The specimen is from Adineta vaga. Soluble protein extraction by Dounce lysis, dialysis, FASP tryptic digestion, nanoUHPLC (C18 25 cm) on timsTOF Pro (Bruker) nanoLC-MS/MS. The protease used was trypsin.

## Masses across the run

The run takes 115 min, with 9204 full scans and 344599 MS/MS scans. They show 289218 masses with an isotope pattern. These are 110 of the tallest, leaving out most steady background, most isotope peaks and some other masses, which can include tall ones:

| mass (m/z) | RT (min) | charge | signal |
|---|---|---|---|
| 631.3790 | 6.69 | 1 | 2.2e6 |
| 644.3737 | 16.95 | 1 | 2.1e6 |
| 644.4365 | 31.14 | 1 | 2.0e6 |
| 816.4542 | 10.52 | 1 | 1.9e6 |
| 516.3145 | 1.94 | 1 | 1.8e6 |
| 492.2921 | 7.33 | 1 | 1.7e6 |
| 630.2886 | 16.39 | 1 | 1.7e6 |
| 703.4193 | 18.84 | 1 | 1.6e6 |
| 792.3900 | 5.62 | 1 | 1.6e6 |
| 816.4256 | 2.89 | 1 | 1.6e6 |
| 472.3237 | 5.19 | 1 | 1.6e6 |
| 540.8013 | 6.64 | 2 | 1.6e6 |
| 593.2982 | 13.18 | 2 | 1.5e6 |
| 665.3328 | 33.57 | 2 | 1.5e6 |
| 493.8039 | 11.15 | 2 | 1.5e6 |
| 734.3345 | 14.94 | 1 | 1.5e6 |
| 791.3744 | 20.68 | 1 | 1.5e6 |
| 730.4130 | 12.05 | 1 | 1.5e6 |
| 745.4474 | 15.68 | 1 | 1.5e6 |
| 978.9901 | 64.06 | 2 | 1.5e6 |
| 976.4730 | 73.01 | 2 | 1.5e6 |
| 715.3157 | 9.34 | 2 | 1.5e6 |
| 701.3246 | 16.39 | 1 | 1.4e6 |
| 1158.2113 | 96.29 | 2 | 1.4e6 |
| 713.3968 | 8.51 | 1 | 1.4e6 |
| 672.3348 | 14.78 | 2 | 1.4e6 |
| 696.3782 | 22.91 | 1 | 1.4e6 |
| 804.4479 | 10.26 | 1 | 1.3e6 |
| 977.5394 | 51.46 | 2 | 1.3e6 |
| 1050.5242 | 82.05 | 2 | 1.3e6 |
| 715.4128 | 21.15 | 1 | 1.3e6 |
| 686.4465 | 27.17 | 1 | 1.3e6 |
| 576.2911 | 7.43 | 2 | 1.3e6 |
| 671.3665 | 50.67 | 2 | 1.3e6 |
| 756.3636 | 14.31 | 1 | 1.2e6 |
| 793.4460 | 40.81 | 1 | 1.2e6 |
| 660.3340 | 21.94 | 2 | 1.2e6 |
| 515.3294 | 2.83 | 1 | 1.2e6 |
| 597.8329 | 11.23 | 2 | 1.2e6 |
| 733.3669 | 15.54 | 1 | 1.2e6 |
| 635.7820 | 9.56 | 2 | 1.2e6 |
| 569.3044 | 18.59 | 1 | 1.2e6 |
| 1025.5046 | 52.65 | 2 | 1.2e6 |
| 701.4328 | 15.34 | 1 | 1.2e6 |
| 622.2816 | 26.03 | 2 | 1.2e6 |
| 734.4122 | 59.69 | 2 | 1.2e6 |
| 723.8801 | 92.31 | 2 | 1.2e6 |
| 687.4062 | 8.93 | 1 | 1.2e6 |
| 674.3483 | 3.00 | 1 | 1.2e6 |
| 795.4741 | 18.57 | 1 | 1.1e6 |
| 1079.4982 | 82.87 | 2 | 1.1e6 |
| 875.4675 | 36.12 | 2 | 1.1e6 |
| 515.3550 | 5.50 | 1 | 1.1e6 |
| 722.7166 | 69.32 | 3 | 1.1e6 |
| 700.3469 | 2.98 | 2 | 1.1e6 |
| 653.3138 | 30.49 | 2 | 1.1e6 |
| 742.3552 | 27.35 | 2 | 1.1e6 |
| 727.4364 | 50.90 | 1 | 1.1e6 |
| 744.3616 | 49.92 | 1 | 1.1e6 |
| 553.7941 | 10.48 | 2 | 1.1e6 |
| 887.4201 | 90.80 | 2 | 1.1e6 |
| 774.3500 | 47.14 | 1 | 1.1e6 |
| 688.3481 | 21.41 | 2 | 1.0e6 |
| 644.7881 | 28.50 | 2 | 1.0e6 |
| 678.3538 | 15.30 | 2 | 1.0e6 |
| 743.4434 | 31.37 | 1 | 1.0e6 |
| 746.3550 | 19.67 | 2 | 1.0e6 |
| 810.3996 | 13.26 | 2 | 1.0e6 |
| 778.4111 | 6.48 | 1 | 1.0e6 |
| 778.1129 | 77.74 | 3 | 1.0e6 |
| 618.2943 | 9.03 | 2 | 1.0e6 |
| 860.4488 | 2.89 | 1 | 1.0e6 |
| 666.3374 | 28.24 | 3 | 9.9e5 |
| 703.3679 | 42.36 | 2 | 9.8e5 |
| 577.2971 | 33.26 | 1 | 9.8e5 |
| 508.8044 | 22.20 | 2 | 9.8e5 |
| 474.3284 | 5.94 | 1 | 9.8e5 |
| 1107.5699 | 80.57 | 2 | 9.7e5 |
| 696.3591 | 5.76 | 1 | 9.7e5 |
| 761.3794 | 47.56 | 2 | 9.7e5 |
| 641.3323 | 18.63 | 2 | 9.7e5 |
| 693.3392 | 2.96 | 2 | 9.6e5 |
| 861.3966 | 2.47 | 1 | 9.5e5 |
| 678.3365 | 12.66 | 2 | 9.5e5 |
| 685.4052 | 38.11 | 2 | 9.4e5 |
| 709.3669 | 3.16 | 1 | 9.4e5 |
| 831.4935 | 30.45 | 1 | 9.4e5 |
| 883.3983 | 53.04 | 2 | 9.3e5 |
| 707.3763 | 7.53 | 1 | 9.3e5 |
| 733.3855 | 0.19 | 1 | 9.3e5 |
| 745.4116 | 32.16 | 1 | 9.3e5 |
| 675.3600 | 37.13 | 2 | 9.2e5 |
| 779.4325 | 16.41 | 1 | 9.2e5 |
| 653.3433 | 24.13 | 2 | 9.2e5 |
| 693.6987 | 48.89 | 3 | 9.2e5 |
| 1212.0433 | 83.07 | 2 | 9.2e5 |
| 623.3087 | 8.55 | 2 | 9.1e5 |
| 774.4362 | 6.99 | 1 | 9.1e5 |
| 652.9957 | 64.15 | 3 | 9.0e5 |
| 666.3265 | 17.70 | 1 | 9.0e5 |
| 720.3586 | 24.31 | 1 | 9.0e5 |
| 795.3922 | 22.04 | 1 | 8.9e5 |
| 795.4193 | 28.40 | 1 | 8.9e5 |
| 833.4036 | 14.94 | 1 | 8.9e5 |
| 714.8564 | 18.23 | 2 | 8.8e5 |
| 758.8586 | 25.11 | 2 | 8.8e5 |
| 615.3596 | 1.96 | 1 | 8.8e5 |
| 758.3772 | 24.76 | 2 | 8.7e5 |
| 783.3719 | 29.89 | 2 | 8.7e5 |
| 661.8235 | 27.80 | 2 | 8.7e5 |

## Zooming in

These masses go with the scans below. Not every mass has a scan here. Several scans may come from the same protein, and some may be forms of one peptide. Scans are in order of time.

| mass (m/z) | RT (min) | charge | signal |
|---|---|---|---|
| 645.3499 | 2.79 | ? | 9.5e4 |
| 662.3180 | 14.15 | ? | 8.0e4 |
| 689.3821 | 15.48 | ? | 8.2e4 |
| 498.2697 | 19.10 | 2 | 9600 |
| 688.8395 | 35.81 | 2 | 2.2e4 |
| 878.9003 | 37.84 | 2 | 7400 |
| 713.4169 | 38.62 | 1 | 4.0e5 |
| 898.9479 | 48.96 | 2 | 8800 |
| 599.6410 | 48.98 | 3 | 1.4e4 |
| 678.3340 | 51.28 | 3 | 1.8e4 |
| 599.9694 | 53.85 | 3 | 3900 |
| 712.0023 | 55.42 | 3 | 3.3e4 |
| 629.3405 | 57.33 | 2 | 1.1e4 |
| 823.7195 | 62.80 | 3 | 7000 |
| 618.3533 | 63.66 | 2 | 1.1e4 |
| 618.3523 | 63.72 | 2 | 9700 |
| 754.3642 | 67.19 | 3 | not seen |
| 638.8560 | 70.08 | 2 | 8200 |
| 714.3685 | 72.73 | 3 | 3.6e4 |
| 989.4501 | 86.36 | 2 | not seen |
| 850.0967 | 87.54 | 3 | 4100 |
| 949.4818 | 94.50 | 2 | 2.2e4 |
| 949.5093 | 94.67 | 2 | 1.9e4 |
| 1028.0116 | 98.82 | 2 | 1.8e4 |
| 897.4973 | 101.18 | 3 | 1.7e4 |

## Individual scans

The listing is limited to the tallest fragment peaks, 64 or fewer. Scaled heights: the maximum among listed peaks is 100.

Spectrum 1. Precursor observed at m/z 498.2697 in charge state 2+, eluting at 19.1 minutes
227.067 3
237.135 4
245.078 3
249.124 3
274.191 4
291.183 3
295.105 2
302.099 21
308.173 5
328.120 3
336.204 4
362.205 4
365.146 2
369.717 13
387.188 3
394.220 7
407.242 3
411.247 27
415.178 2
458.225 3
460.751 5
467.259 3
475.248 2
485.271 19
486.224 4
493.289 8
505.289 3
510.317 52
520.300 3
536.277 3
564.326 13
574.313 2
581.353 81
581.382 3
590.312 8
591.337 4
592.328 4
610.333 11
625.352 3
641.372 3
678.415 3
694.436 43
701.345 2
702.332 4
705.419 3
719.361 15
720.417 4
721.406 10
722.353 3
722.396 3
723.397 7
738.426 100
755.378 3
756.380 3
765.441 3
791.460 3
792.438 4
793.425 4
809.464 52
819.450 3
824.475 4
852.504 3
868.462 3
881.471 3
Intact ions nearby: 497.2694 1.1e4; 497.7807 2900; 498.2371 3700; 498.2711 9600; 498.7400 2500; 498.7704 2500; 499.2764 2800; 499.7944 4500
Fragment annotation:
ED-H2O internal 227.07
VH internal 237.14
ED internal 245.08
y2 274.19
y5++ 291.18
b3 302.10
AVH internal 308.17
VHV internal 336.20
a4 387.19
y3-NH3 394.22
AVHV internal 407.24
y3 411.25
b4 415.18
a5 458.23
y8-H2O++ 460.75
b5 486.22
y4-NH3 493.29
y4 510.32
y5-NH3 564.33
y5 581.35
y6 694.44
b7 722.35
y7-H2O 791.46
y7-NH3 792.44
y7 809.46
Putative peptide: GEDLAVHVR
Reliability: 99%
From: HECT-type E3 ubiquitin transferase (VCS650_LOCUS18179, A0A814LHL2, Adineta steineri)

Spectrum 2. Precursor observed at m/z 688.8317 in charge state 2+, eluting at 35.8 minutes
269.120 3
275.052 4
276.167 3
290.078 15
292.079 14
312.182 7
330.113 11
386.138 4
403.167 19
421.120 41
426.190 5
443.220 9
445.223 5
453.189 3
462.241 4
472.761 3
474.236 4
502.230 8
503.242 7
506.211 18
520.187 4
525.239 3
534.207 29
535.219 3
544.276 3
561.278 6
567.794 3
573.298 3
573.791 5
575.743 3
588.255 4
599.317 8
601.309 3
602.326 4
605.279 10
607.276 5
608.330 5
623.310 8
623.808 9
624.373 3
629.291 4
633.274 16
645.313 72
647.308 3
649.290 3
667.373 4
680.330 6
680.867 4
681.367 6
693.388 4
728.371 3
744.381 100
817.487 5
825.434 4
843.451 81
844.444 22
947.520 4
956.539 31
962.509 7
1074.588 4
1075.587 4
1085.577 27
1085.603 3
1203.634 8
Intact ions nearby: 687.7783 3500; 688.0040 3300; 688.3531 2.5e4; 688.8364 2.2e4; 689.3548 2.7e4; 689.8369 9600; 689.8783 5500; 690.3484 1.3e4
Fragment annotation:
b2 292.08
y2 312.18
C[Carbamidomethyl]EL internal 403.17
b3 421.12
y3-NH3 426.19
y3 443.22
a4 506.21
b4 534.21
y4 544.28
a5 605.28
y10++ 623.31
y10++ M+1 623.81
b5 633.27
y5 645.31
y6 744.38
y7-H2O 825.43
y7 843.45
y8 956.54
y9 1085.58
Putative peptide: MC[Carbamidomethyl]ELVVTTMHR
Reliability: 99%
From: HECT-type E3 ubiquitin transferase (VCS650_LOCUS18179, A0A814LHL2, Adineta steineri)

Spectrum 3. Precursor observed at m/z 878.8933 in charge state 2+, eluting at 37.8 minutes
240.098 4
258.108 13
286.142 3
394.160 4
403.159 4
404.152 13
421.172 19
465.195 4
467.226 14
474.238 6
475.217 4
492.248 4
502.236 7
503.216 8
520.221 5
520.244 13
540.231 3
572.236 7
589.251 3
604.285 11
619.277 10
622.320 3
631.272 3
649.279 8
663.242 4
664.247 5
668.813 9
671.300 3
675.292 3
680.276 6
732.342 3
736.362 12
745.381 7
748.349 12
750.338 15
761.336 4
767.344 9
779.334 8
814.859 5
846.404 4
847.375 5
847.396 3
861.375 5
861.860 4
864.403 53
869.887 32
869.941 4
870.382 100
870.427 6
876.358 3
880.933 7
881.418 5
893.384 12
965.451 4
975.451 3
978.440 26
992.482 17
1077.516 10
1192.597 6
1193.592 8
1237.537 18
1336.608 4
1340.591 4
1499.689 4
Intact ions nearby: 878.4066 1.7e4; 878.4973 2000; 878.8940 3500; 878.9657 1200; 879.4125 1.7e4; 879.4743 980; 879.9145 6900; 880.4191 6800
Fragment annotation:
b2-H2O 240.10
b2 258.11
b3-H2O 403.16
b3-NH3 404.15
b3 421.17
y3 467.23
VNPY internal 474.24
a4 492.25
b4-H2O 502.24
b4-NH3 503.22
b4 520.24
y4 604.29
y9++ 619.28
b5-NH3 663.24
y10++ 668.81
b5 680.28
y11++ 750.34
b6-H2O 761.34
y5 767.34
b6 779.33
y12++ 814.86
y6-H2O 846.40
y6-NH3 847.38
y6 864.40
parent-H2O++ 869.89
parent-NH3++ 870.38
b7-NH3 876.36
b7 893.38
y7 978.44
y8 1077.52
y9 1237.54
y10 1336.61
y11 1499.69
Putative peptide: QEYVC[Carbamidomethyl]VNPYHYER
Reliability: 99%
From: Mothers against decapentaplegic homolog (JYZ213_LOCUS23807, A0A814SJB8, Adineta steineri)

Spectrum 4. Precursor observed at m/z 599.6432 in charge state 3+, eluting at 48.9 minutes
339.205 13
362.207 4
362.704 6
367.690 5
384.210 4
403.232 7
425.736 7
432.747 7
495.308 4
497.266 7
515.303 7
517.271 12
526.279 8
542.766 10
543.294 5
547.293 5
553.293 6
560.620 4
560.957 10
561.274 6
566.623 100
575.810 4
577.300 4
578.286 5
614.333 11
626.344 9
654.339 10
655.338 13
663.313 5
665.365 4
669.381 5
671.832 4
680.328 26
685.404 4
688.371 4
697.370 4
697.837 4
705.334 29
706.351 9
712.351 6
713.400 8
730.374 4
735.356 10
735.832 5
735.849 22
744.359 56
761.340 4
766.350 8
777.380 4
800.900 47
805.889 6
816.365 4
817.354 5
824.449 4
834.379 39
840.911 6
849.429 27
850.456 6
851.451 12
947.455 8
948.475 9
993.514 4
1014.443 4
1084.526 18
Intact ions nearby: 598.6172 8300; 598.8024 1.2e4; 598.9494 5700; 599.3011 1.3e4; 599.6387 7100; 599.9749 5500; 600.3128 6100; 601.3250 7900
Fragment annotation:
PLQ internal 339.21
y4 403.23
b8++ 425.74
y5 517.27
y10++ 542.77
PLQGF internal 543.29
y16+++ 566.62
y11++ 578.29
PLQGFA internal 614.33
y13++ 680.33
a7 685.40
b13++ 697.84
y7 705.33
b7 713.40
y14-H2O++ 735.36
y14-NH3++ 735.85
y14++ 744.36
y15++ 800.90
y8-H2O 816.37
y8-NH3 817.35
y8 834.38
y16-NH3++ 840.91
y16++ 849.43
b8 850.46
y9 947.46
y10 1084.53
Putative peptide: VPLQGFAHLEGMNGAQK
Reliability: 99%
From: HECT-type E3 ubiquitin transferase (VCS650_LOCUS18179, A0A814LHL2, Adineta steineri)

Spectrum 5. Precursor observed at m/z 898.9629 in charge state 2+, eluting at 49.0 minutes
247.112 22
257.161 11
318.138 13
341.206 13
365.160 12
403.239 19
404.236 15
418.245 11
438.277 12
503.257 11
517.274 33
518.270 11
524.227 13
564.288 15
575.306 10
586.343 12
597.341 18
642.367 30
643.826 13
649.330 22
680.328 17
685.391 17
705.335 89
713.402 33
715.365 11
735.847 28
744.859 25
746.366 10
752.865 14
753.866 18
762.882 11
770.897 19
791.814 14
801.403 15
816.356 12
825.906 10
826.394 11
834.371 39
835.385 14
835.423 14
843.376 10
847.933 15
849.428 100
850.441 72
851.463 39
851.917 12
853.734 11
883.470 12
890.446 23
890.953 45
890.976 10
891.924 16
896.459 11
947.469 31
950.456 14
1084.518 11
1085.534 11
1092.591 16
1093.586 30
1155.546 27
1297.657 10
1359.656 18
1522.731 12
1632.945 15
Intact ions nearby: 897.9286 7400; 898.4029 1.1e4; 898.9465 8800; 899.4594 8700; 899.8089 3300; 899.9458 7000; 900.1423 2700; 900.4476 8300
The same neutral mass as scan 4, at another charge and at about the same time. Recurring here: that scan's b8, y5, y7, y8, y9, y10, y13++ and y16++.
Fragment annotation:
y2-H2O 257.16
b4 438.28
y5 517.27
b11++ 575.31
b6 642.37
y13++ 680.33
y7 705.34
b7 713.40
y14-NH3++ 735.85
b15-H2O++ 752.87
y8-H2O 816.36
b16++ 825.91
y8 834.37
y16++ 849.43
b8 850.44
parent-NH3++ 890.45
parent-NH3++ M+1 890.95
y9 947.47
y10 1084.52
b10 1092.59
y11 1155.55
y13 1359.66
b15 1522.73
Putative peptide: VPLQGFAHLEGMNGAQK
Reliability: 99%
From: HECT-type E3 ubiquitin transferase (VCS650_LOCUS18179, A0A814LHL2, Adineta steineri)

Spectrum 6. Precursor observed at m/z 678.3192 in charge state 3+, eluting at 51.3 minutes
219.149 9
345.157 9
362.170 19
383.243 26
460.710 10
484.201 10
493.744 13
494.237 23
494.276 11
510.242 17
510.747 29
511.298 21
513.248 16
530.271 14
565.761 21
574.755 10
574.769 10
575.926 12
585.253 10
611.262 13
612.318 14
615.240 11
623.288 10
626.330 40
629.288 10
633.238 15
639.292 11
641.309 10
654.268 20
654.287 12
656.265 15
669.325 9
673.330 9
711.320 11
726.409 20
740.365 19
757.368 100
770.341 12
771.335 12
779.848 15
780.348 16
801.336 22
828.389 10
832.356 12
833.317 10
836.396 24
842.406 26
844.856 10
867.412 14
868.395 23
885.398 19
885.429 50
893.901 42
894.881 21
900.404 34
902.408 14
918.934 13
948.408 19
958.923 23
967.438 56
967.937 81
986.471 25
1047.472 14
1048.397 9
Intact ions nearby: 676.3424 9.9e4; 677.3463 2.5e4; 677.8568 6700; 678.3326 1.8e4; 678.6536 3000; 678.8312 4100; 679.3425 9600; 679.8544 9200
Fragment annotation: nothing assigned
Putative peptide: no peptide assigned

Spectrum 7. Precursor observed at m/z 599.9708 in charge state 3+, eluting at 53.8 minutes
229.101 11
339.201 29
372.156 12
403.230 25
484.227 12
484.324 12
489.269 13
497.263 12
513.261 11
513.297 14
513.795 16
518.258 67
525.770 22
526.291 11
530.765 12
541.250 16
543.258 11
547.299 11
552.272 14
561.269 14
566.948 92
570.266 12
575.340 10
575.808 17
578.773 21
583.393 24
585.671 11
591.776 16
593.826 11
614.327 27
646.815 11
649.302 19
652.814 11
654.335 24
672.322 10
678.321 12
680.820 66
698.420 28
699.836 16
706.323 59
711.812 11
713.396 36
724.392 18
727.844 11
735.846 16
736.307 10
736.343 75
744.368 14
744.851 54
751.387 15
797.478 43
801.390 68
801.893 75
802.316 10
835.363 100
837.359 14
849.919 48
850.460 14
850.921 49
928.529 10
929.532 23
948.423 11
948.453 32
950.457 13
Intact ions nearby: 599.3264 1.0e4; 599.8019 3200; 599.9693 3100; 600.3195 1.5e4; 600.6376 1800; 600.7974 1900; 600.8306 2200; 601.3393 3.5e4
Compared with scan 5, the neutral mass is about 0.98 Da heavier. Recurring here: scan 5's b7 and b8. Moved by the same mass, divided by the ion's charge: that scan's y5 to 518.26, y7 to 706.32, y8 to 835.36, y9 to 948.45, y13++ to 680.82.
Fragment annotation:
PLQ internal 339.20
y4 403.23
y5 518.26
y10++ 543.26
y16+++ 566.95
y11-NH3++ 570.27
y11++ 578.77
PLQGFA internal 614.33
y6 649.30
y13++ 680.82
y7 706.32
b7 713.40
y14-H2O++ 735.85
y14-NH3++ 736.34
y14++ 744.85
y15++ 801.39
y15++ M+1 801.89
y8 835.36
y16++ 849.92
b8 850.46
y9 948.45
Putative peptide: VPLQGFAHLEGMN[Deamidated]GAQK
Reliability: 98%
From: HECT-type E3 ubiquitin transferase (VCS650_LOCUS18179, A0A814LHL2, Adineta steineri)

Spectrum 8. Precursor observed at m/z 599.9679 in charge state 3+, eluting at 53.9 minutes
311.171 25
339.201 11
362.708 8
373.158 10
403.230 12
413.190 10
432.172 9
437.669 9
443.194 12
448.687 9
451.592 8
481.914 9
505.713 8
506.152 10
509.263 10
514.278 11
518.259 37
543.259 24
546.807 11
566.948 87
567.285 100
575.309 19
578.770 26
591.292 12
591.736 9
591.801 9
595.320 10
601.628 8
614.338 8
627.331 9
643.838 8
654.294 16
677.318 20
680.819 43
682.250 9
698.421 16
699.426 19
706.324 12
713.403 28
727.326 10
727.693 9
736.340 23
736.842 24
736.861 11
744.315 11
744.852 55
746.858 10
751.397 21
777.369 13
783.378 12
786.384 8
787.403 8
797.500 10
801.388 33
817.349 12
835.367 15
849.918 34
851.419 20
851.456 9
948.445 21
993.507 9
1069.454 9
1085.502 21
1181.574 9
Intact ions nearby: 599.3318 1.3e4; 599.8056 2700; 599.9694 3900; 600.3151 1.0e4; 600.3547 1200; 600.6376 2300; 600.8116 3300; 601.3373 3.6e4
The same precursor as scan 7 and at about the same time. Shared peaks include that scan's y9, y10++, y11++, y13++, y14++, y15++, y16++ and y16+++.
Fragment annotation:
PLQ internal 339.20
y4 403.23
y5 518.26
y10++ 543.26
y16+++ 566.95
y16+++ M+1 567.29
b11++ 575.31
y11++ 578.77
y13++ 680.82
y7 706.32
b7 713.40
y14-NH3++ 736.34
y14-NH3++ M+1 736.84
y14++ 744.85
y15++ 801.39
y8-H2O 817.35
y8 835.37
y16++ 849.92
y9 948.45
y10 1085.50
Putative peptide: VPLQGFAHLEGMN[Deamidated]GAQK
Reliability: 98%
From: HECT-type E3 ubiquitin transferase (VCS650_LOCUS18179, A0A814LHL2, Adineta steineri)

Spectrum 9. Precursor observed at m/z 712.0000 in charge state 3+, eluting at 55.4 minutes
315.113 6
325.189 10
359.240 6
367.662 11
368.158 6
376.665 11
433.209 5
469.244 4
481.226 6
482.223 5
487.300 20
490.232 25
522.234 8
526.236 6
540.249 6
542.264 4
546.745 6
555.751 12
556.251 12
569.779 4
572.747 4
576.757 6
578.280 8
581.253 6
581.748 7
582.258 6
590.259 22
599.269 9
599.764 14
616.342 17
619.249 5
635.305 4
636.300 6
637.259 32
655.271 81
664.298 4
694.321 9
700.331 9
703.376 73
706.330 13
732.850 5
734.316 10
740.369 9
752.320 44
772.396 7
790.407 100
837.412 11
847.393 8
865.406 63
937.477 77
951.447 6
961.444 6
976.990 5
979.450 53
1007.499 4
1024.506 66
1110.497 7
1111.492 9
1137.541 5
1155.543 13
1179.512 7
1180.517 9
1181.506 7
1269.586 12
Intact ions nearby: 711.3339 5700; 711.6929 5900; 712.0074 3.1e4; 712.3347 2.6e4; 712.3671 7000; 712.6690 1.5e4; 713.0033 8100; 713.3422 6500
Fragment annotation: nothing assigned
Putative peptide: not identified

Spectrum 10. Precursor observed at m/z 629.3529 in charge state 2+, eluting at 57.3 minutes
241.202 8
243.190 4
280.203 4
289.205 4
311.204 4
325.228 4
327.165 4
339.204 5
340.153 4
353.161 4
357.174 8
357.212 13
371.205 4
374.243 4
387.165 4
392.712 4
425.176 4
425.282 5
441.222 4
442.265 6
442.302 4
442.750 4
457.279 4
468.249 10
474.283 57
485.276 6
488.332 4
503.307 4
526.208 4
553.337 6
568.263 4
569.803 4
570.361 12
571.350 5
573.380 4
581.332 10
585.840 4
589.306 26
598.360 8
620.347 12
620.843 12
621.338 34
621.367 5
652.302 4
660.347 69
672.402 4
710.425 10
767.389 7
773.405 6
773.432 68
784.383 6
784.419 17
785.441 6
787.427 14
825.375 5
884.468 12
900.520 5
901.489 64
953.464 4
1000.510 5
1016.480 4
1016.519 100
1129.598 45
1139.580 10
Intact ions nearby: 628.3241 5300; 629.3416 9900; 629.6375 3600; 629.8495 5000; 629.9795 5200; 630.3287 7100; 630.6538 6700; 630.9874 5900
Fragment annotation:
b3-H2O 339.20
b3 357.21
b7++ 392.71
a4 457.28
b4-NH3 468.25
y3 474.28
b4 485.28
a5 570.36
b5-NH3 581.33
y4 589.31
b5 598.36
parent-H2O++ 620.35
parent-NH3++ 620.84
y5 660.35
b7-NH3 767.39
y6 773.43
b7 784.42
y7-NH3 884.47
y7 901.49
b8-NH3 953.46
y8 1016.52
y9 1129.60
Putative peptide: KLDQLADWIR
Reliability: 99%
From: Mothers against decapentaplegic homolog (JYZ213_LOCUS23807, A0A814SJB8, Adineta steineri)

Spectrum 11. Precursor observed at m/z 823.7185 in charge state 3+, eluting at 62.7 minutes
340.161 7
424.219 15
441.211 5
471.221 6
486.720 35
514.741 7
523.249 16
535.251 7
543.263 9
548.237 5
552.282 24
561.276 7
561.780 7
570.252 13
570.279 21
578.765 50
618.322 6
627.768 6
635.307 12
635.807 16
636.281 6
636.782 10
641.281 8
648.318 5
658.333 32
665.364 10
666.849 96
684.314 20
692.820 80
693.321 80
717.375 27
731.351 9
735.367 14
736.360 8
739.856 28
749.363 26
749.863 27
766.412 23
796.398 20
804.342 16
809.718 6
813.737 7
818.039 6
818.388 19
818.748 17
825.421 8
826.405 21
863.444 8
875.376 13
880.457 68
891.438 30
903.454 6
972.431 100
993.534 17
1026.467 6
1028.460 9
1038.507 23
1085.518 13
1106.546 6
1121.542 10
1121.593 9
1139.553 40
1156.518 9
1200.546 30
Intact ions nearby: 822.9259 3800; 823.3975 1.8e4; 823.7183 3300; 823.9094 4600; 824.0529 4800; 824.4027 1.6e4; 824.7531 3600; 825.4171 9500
Fragment annotation:
NQLD internal 471.22
y8++ 486.72
b9++ 514.74
y9++ 543.26
PAYES internal 548.24
b10-NH3++ 570.25
b10++ 578.77
b11++ 635.31
b11++ M+1 635.81
y5 641.28
y11-H2O++ 648.32
b12-NH3++ 684.31
b12++ 692.82
b12++ M+1 693.32
b13++ 749.36
b13++ M+1 749.86
y6 804.34
parent-NH3+++ 818.04
y7 875.38
y8 972.43
b9 1028.46
y9 1085.52
b10 1156.52
y10 1200.55
Putative peptide: LPSAHTC[Carbamidomethyl]FNQLDLPAYESYDK
Reliability: 90%
From: HECT-type E3 ubiquitin transferase (VCS650_LOCUS18179, A0A814LHL2, Adineta steineri)

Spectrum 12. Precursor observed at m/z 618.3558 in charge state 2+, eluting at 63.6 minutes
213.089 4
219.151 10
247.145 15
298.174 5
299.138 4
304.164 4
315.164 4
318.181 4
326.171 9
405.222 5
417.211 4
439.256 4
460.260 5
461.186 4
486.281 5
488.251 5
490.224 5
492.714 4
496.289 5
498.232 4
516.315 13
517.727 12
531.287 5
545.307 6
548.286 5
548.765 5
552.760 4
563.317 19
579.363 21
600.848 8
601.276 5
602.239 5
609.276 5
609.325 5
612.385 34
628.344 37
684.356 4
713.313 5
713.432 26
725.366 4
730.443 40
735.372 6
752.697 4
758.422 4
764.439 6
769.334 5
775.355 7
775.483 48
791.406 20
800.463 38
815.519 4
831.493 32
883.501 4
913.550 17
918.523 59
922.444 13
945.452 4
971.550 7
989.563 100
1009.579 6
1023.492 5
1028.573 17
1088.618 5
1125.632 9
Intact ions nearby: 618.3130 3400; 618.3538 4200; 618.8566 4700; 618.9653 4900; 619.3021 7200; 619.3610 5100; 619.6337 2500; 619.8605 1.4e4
Fragment annotation:
a2 219.15
b2 247.15
b3 318.18
y9-H2O++ 486.28
b5-H2O 488.25
y4 516.32
y6 730.44
y7 831.49
y8 918.52
y9-H2O 971.55
y9 989.56
y10 1088.62
Putative peptide: FVASTLTEVLR
Reliability: 99%
From: HECT-type E3 ubiquitin transferase (VCS650_LOCUS18179, A0A814LHL2, Adineta steineri)

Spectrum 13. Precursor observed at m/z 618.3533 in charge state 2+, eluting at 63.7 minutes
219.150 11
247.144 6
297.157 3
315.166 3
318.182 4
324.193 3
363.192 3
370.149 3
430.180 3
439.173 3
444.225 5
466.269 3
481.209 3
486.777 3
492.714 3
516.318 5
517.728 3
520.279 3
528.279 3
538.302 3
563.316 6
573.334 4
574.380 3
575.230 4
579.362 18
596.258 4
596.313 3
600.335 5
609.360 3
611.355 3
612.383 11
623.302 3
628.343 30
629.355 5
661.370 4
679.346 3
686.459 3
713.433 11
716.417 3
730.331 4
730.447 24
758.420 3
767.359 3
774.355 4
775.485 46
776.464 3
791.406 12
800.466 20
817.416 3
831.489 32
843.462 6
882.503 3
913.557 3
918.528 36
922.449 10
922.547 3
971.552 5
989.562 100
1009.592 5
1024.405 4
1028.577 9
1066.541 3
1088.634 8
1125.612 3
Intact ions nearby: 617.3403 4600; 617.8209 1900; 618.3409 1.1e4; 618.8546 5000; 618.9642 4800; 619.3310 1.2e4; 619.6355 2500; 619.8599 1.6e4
The same precursor as scan 12 and at about the same time. Shared peaks include that scan's b2, b3, y4, y6, y7, y8, y9 and y10.
Fragment annotation:
a2 219.15
b2 247.14
b3 318.18
y9-NH3++ 486.78
y4 516.32
y5-NH3 600.34
y6 730.45
y7 831.49
y8 918.53
y9-H2O 971.55
y9 989.56
y10 1088.63
Putative peptide: FVASTLTEVLR
Reliability: 99%
From: HECT-type E3 ubiquitin transferase (VCS650_LOCUS18179, A0A814LHL2, Adineta steineri)

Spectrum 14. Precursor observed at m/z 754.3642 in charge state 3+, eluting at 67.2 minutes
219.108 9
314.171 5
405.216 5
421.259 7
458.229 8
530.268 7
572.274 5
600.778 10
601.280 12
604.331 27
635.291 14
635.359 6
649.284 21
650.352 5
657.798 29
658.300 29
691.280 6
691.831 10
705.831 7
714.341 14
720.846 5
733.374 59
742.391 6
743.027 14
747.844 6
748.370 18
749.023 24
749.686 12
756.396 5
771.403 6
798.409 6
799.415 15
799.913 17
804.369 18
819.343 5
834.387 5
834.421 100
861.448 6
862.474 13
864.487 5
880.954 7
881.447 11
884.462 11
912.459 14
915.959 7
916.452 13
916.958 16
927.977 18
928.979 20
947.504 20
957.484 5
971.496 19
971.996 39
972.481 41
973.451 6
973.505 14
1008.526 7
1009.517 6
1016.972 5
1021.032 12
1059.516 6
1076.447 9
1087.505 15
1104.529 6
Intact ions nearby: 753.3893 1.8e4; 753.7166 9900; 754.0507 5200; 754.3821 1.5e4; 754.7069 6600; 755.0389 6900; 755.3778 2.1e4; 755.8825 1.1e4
Fragment annotation:
b11++ 600.78
b11++ M+1 601.28
y5 604.33
b12-NH3++ 649.28
b12++ 657.80
b12++ M+1 658.30
b6 691.28
b13-NH3++ 705.83
b13++ 714.34
y13-NH3++ 720.85
y6 733.37
parent-H2O+++ 748.37
b7 804.37
y7 834.42
y16++ 927.98
y8 947.50
y17++ 971.50
y17++ M+1 972.00
Putative peptide: DGFSFHLPANNNLTESQIEK
Reliability: 90%
From: HECT-type E3 ubiquitin transferase (VCS650_LOCUS18179, A0A814LHL2, Adineta steineri)

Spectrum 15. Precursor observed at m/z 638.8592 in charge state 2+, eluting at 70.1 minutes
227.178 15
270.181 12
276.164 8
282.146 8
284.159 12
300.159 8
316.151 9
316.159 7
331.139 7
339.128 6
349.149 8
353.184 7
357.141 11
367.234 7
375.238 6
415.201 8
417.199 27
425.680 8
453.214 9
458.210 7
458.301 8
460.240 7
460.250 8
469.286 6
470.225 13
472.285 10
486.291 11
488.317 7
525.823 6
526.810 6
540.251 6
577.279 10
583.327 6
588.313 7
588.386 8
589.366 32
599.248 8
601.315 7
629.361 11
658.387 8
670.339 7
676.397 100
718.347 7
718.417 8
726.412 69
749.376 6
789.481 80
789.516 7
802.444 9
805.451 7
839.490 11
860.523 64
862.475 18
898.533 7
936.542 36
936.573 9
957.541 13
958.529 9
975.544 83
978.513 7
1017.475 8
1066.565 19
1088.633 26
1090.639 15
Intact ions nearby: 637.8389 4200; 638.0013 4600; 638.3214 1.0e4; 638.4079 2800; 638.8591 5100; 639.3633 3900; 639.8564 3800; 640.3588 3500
Fragment annotation:
b3-H2O 284.16
SID internal 316.15
y3 375.24
b4 417.20
b5-H2O 470.23
y4 488.32
y5 589.37
b6 601.32
y6-H2O 658.39
b7-H2O 670.34
y6 676.40
y7 789.48
y8 860.52
y9-H2O 957.54
y9-NH3 958.53
y9 975.54
y10 1088.63
Putative peptide: TSIDALSTLLSR
Reliability: 50%
Also possible: TSIDALSTLISR [50%]
From: NOT2/NOT3/NOT5 C-terminal domain-containing protein (XAT740_LOCUS60371, A0A816H182, Adineta ricciae)

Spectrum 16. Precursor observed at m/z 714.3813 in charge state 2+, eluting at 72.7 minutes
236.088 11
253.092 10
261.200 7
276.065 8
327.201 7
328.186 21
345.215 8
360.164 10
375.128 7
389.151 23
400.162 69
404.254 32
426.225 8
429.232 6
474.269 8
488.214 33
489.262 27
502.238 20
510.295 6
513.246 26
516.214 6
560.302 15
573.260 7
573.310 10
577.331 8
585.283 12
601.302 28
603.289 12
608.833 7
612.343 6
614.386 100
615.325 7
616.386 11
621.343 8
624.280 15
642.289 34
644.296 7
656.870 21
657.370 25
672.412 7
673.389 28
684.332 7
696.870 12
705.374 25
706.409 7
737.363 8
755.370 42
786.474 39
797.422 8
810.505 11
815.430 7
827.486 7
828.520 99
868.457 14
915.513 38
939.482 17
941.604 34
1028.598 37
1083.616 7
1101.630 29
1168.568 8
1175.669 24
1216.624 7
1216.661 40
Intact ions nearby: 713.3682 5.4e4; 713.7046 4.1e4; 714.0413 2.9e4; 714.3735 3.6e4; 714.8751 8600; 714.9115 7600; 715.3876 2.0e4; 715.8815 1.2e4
Fragment annotation:
b2 253.09
b3 400.16
y4 489.26
b4 513.25
y5 560.30
b5-H2O 624.28
b5 642.29
y11++ 656.87
y11++ M+1 657.37
y6 673.39
parent-H2O++ 705.37
b6-H2O 737.36
b6 755.37
y7 786.47
b7 868.46
y8 915.51
b8 939.48
y9 1028.60
b10 1168.57
y10 1175.67
Putative peptide: DHFLEIIANDIK
Reliability: 99%
From: HECT-type E3 ubiquitin transferase (VCS650_LOCUS18179, A0A814LHL2, Adineta steineri)
Looks chimeric with: LVDC[Carbamidomethyl]LLTPISIGK (2+, m/z 714.91): b3 328.19, y4 404.25, b4 488.21, b5 601.30, y6 614.39, b7 815.43, y8 828.52, y9 941.60, y10 1101.63, y11 1216.66

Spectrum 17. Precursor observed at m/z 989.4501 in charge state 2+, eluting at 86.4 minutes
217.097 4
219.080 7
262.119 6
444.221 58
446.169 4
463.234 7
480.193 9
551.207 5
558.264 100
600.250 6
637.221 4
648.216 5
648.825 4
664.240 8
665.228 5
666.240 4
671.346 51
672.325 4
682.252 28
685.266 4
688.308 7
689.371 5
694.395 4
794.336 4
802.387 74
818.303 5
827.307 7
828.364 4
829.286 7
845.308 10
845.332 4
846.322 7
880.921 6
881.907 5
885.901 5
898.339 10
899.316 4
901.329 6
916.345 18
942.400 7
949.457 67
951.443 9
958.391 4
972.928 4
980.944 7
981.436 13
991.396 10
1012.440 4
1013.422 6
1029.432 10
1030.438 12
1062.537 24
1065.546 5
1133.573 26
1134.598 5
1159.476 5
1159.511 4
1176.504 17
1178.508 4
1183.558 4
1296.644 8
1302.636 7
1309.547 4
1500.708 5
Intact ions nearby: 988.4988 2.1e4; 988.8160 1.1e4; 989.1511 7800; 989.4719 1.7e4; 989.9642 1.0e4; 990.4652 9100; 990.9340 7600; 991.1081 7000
Fragment annotation:
b2 219.08
y4 444.22
ALFM internal 463.23
y5 558.26
y11++ 648.83
b6-H2O 664.24
b6-NH3 665.23
y6 671.35
b6 682.25
y7 802.39
b7-H2O 827.31
b7 845.31
b8-H2O 898.34
b8-NH3 899.32
b8 916.35
y8 949.46
parent-NH3++ 980.94
b9 1029.43
b9 M+1 1030.44
y9 1062.54
y10 1133.57
b10-NH3 1159.48
b10 1176.50
y11 1296.64
Putative peptide: SMFDSNYALFMINPGDR
Reliability: 99%
From: HECT-type E3 ubiquitin transferase (VCS650_LOCUS18179, A0A814LHL2, Adineta steineri)

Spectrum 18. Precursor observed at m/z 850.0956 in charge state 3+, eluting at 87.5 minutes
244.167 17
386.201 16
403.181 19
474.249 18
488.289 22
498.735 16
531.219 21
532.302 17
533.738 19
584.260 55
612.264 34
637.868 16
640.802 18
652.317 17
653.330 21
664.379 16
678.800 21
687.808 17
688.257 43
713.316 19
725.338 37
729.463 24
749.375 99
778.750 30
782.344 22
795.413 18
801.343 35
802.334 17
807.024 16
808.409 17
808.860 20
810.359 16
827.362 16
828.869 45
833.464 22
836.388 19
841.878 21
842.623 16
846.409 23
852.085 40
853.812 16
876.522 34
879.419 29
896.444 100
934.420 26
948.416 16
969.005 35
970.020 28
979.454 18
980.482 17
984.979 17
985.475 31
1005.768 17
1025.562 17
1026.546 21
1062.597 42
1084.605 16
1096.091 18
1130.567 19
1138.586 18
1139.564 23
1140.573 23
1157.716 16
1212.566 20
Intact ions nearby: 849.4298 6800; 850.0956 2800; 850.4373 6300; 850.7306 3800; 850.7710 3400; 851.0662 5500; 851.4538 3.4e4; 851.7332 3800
Fragment annotation:
a5 584.26
b5 612.26
y10++ 637.87
b12-NH3++ 678.80
b6 725.34
y19+++ 778.75
y7 876.52
y16++ 969.01
y17++ 1025.56
y8 1062.60
Putative peptide: C[Pyro-carbamidomethyl]AFHILTNSC[Carbamidomethyl]SVLWDKPYLLK
Reliability: 35%
From: HECT-type E3 ubiquitin transferase (VCS650_LOCUS18179, A0A814LHL2, Adineta steineri), if the peptide is right

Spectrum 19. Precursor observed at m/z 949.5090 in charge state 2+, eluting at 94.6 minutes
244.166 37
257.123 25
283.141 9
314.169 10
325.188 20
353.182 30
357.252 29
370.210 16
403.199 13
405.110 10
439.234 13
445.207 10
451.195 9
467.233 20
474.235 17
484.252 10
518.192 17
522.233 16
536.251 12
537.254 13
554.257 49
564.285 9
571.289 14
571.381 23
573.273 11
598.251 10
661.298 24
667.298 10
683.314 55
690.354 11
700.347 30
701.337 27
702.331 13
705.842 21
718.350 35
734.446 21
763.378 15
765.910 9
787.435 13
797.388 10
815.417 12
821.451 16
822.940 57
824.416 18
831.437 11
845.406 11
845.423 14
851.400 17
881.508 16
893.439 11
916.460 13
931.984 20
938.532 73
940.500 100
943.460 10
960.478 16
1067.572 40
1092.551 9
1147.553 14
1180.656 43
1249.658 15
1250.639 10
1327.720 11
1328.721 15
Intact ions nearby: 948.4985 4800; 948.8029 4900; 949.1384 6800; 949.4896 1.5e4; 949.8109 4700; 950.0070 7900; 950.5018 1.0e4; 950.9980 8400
Fragment annotation:
y2 244.17
b2 257.12
b3-NH3 353.18
y3 357.25
b3 370.21
b4-NH3 467.23
b4 484.25
b5-NH3 554.26
b5 571.29
y5 571.38
a6 690.35
b6-H2O 700.35
b6-NH3 701.34
b6 718.35
y6 734.45
y14++ 821.45
b7 831.44
y7 881.51
y8 938.53
parent-H2O++ 940.50
b8-NH3 943.46
b8 960.48
y9 1067.57
b10-NH3 1147.55
y10 1180.66
y11 1327.72
y11 M+1 1328.72
Putative peptide: QQINSFLEGFYTIIPK
Reliability: 99%
From: HECT-type E3 ubiquitin transferase (VCS650_LOCUS18179, A0A814LHL2, Adineta steineri)

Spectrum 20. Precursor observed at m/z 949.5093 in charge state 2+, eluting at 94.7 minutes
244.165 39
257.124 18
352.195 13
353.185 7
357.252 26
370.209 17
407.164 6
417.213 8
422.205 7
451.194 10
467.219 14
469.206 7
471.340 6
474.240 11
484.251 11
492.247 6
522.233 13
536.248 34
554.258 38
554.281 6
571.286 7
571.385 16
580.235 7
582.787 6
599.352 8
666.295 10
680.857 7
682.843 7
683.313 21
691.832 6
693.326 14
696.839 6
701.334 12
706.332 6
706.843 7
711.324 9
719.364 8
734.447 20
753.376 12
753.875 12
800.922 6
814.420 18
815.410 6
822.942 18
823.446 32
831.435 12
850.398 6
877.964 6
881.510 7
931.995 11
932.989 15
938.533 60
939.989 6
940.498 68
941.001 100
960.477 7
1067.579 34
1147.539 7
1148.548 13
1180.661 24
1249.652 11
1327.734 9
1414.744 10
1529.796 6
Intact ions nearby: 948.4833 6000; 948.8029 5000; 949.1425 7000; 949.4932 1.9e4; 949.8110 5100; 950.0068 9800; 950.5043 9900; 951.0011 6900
The same precursor as scan 19 and at about the same time. Recurring here: scan 19's y3, y5, y6, y7, y8, y9, y10 and y11.
Fragment annotation:
y2 244.17
b2 257.12
b3-H2O 352.20
b3-NH3 353.19
y3 357.25
b3 370.21
b4-NH3 467.22
GFYT internal 469.21
b4 484.25
b5-NH3 554.26
b5 571.29
y5 571.39
b6-NH3 701.33
y6 734.45
b7-NH3 814.42
b7 831.44
y7 881.51
y8 938.53
parent-H2O++ 940.50
parent-NH3++ 941.00
b8 960.48
y9 1067.58
b10-NH3 1147.54
y10 1180.66
y11 1327.73
y12 1414.74
Putative peptide: QQINSFLEGFYTIIPK
Reliability: 99%
From: HECT-type E3 ubiquitin transferase (VCS650_LOCUS18179, A0A814LHL2, Adineta steineri)

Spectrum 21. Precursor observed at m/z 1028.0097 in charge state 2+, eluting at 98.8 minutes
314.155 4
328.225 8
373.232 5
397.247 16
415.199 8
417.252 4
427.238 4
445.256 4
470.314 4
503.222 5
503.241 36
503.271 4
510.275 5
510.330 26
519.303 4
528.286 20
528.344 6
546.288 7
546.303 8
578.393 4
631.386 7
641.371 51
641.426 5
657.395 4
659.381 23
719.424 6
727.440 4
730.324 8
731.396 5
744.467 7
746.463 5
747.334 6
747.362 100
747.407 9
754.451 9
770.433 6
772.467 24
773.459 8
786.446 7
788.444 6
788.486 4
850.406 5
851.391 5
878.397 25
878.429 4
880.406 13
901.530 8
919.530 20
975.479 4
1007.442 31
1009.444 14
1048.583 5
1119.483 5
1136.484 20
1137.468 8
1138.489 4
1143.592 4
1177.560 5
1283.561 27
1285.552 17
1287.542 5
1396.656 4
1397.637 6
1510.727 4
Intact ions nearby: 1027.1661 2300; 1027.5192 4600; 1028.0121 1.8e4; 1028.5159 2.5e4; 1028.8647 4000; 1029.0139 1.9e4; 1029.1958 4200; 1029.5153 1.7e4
Fragment annotation:
b3 328.23
y4 503.24
b5-H2O 528.29
b5 546.30
a6 631.39
b6-H2O 641.37
b6 659.38
y6-NH3 730.32
a7 744.47
y6 747.36
b7-H2O 754.45
b7 772.47
y7 878.40
b8-H2O 901.53
b8 919.53
y8 1007.44
b9 1048.58
y9 1136.48
y10 1283.56
y11 1396.66
Putative peptide: TLLMSLLFEEMPFPC[Carbamidomethyl]AR
Reliability: 99%
From: HECT-type E3 ubiquitin transferase (VCS650_LOCUS18179, A0A814LHL2, Adineta steineri)

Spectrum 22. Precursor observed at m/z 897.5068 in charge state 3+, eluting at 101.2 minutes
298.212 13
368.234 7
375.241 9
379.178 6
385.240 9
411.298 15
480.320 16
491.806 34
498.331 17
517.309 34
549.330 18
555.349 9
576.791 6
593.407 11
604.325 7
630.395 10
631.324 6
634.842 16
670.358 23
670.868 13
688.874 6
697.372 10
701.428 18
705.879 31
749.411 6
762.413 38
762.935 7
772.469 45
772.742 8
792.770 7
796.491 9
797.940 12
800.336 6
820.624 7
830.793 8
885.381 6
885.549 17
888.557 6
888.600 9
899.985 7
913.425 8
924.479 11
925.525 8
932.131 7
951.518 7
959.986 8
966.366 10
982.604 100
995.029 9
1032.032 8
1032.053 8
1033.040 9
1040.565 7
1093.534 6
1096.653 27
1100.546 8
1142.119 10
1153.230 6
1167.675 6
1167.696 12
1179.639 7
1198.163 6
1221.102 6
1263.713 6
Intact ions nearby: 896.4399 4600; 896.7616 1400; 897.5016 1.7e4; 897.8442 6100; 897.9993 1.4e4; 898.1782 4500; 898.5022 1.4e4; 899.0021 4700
Fragment annotation:
b3 298.21
y3 375.24
b4 411.30
b5-H2O 480.32
y10++ 491.81
b5 498.33
y5 517.31
b6-H2O 593.41
y6 630.40
y7 701.43
y8 772.47
b8 796.49
y9 885.55
b9 925.53
y10 982.60
y21-NH3++ 1032.03
y21++ 1040.57
y11 1096.65
y12 1167.68
Putative peptide: ALLLSLGQEVDEAALANPIAALAALSR
Reliability: 99%
From: HECT-type E3 ubiquitin transferase (VCS650_LOCUS18179, A0A814LHL2, Adineta steineri)

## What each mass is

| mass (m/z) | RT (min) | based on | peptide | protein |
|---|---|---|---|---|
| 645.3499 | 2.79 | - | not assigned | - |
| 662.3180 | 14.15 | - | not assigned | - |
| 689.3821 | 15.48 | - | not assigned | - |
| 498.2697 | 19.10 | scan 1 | GEDLAVHVR | HECT-type E3 ubiquitin transferase (A0A814LHL2) |
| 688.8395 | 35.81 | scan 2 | MC[Carbamidomethyl]ELVVTTMHR | HECT-type E3 ubiquitin transferase (A0A814LHL2) |
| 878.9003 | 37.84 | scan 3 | QEYVC[Carbamidomethyl]VNPYHYER | Mothers against decapentaplegic homolog (A0A814SJB8) |
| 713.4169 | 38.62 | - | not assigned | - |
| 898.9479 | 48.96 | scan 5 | VPLQGFAHLEGMNGAQK | HECT-type E3 ubiquitin transferase (A0A814LHL2) |
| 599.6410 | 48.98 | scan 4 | VPLQGFAHLEGMNGAQK | HECT-type E3 ubiquitin transferase (A0A814LHL2) |
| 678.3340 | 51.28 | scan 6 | not assigned | - |
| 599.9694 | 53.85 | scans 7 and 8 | VPLQGFAHLEGMN[Deamidated]GAQK | HECT-type E3 ubiquitin transferase (A0A814LHL2) |
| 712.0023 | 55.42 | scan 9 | not assigned | - |
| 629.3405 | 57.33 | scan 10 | KLDQLADWIR | Mothers against decapentaplegic homolog (A0A814SJB8) |
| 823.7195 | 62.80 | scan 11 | LPSAHTC[Carbamidomethyl]FNQLDLPAYESYDK | HECT-type E3 ubiquitin transferase (A0A814LHL2) |
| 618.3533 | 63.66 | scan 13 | FVASTLTEVLR | HECT-type E3 ubiquitin transferase (A0A814LHL2) |
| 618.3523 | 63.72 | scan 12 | FVASTLTEVLR | HECT-type E3 ubiquitin transferase (A0A814LHL2) |
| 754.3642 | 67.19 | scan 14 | DGFSFHLPANNNLTESQIEK | HECT-type E3 ubiquitin transferase (A0A814LHL2) |
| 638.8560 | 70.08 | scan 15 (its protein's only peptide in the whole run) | TSIDALSTLLSR (I or L uncertain) | NOT2/NOT3/NOT5 C-terminal domain-containing protein (A0A816H182) (rests on one peptide) |
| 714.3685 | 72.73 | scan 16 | DHFLEIIANDIK | HECT-type E3 ubiquitin transferase (A0A814LHL2) |
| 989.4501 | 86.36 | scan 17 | SMFDSNYALFMINPGDR | HECT-type E3 ubiquitin transferase (A0A814LHL2) |
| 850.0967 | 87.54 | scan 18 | C[Pyro-carbamidomethyl]AFHILTNSC[Carbamidomethyl]SVLWDKPYLLK (only a guess) | HECT-type E3 ubiquitin transferase (A0A814LHL2), if the peptide is right |
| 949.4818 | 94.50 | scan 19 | QQINSFLEGFYTIIPK | HECT-type E3 ubiquitin transferase (A0A814LHL2) |
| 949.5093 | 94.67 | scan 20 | QQINSFLEGFYTIIPK | HECT-type E3 ubiquitin transferase (A0A814LHL2) |
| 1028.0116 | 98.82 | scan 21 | TLLMSLLFEEMPFPC[Carbamidomethyl]AR | HECT-type E3 ubiquitin transferase (A0A814LHL2) |
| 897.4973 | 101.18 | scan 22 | ALLLSLGQEVDEAALANPIAALAALSR | HECT-type E3 ubiquitin transferase (A0A814LHL2) |

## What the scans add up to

- Scans 1, 2, 4, 5, 7, 8, 11, 12, 13, 14, 16, 17, 19, 20, 21 and 22: 11 peptides of HECT-type E3 ubiquitin transferase (VCS650_LOCUS18179, A0A814LHL2, Adineta steineri). These scans cover residues 5533-5563, 5871-5897, 5989-5999, 6006-6017, 6057-6073, 9119-9127, 9177-9193, 9326-9341, 9411-9427 and 9440-9460 of its 9478 residues. Scan 18 may belong here too.
- Scans 3 and 10: 2 peptides of Mothers against decapentaplegic homolog (JYZ213_LOCUS23807, A0A814SJB8, Adineta steineri). These scans cover residues 140-152 and 558-567 of its 578 residues.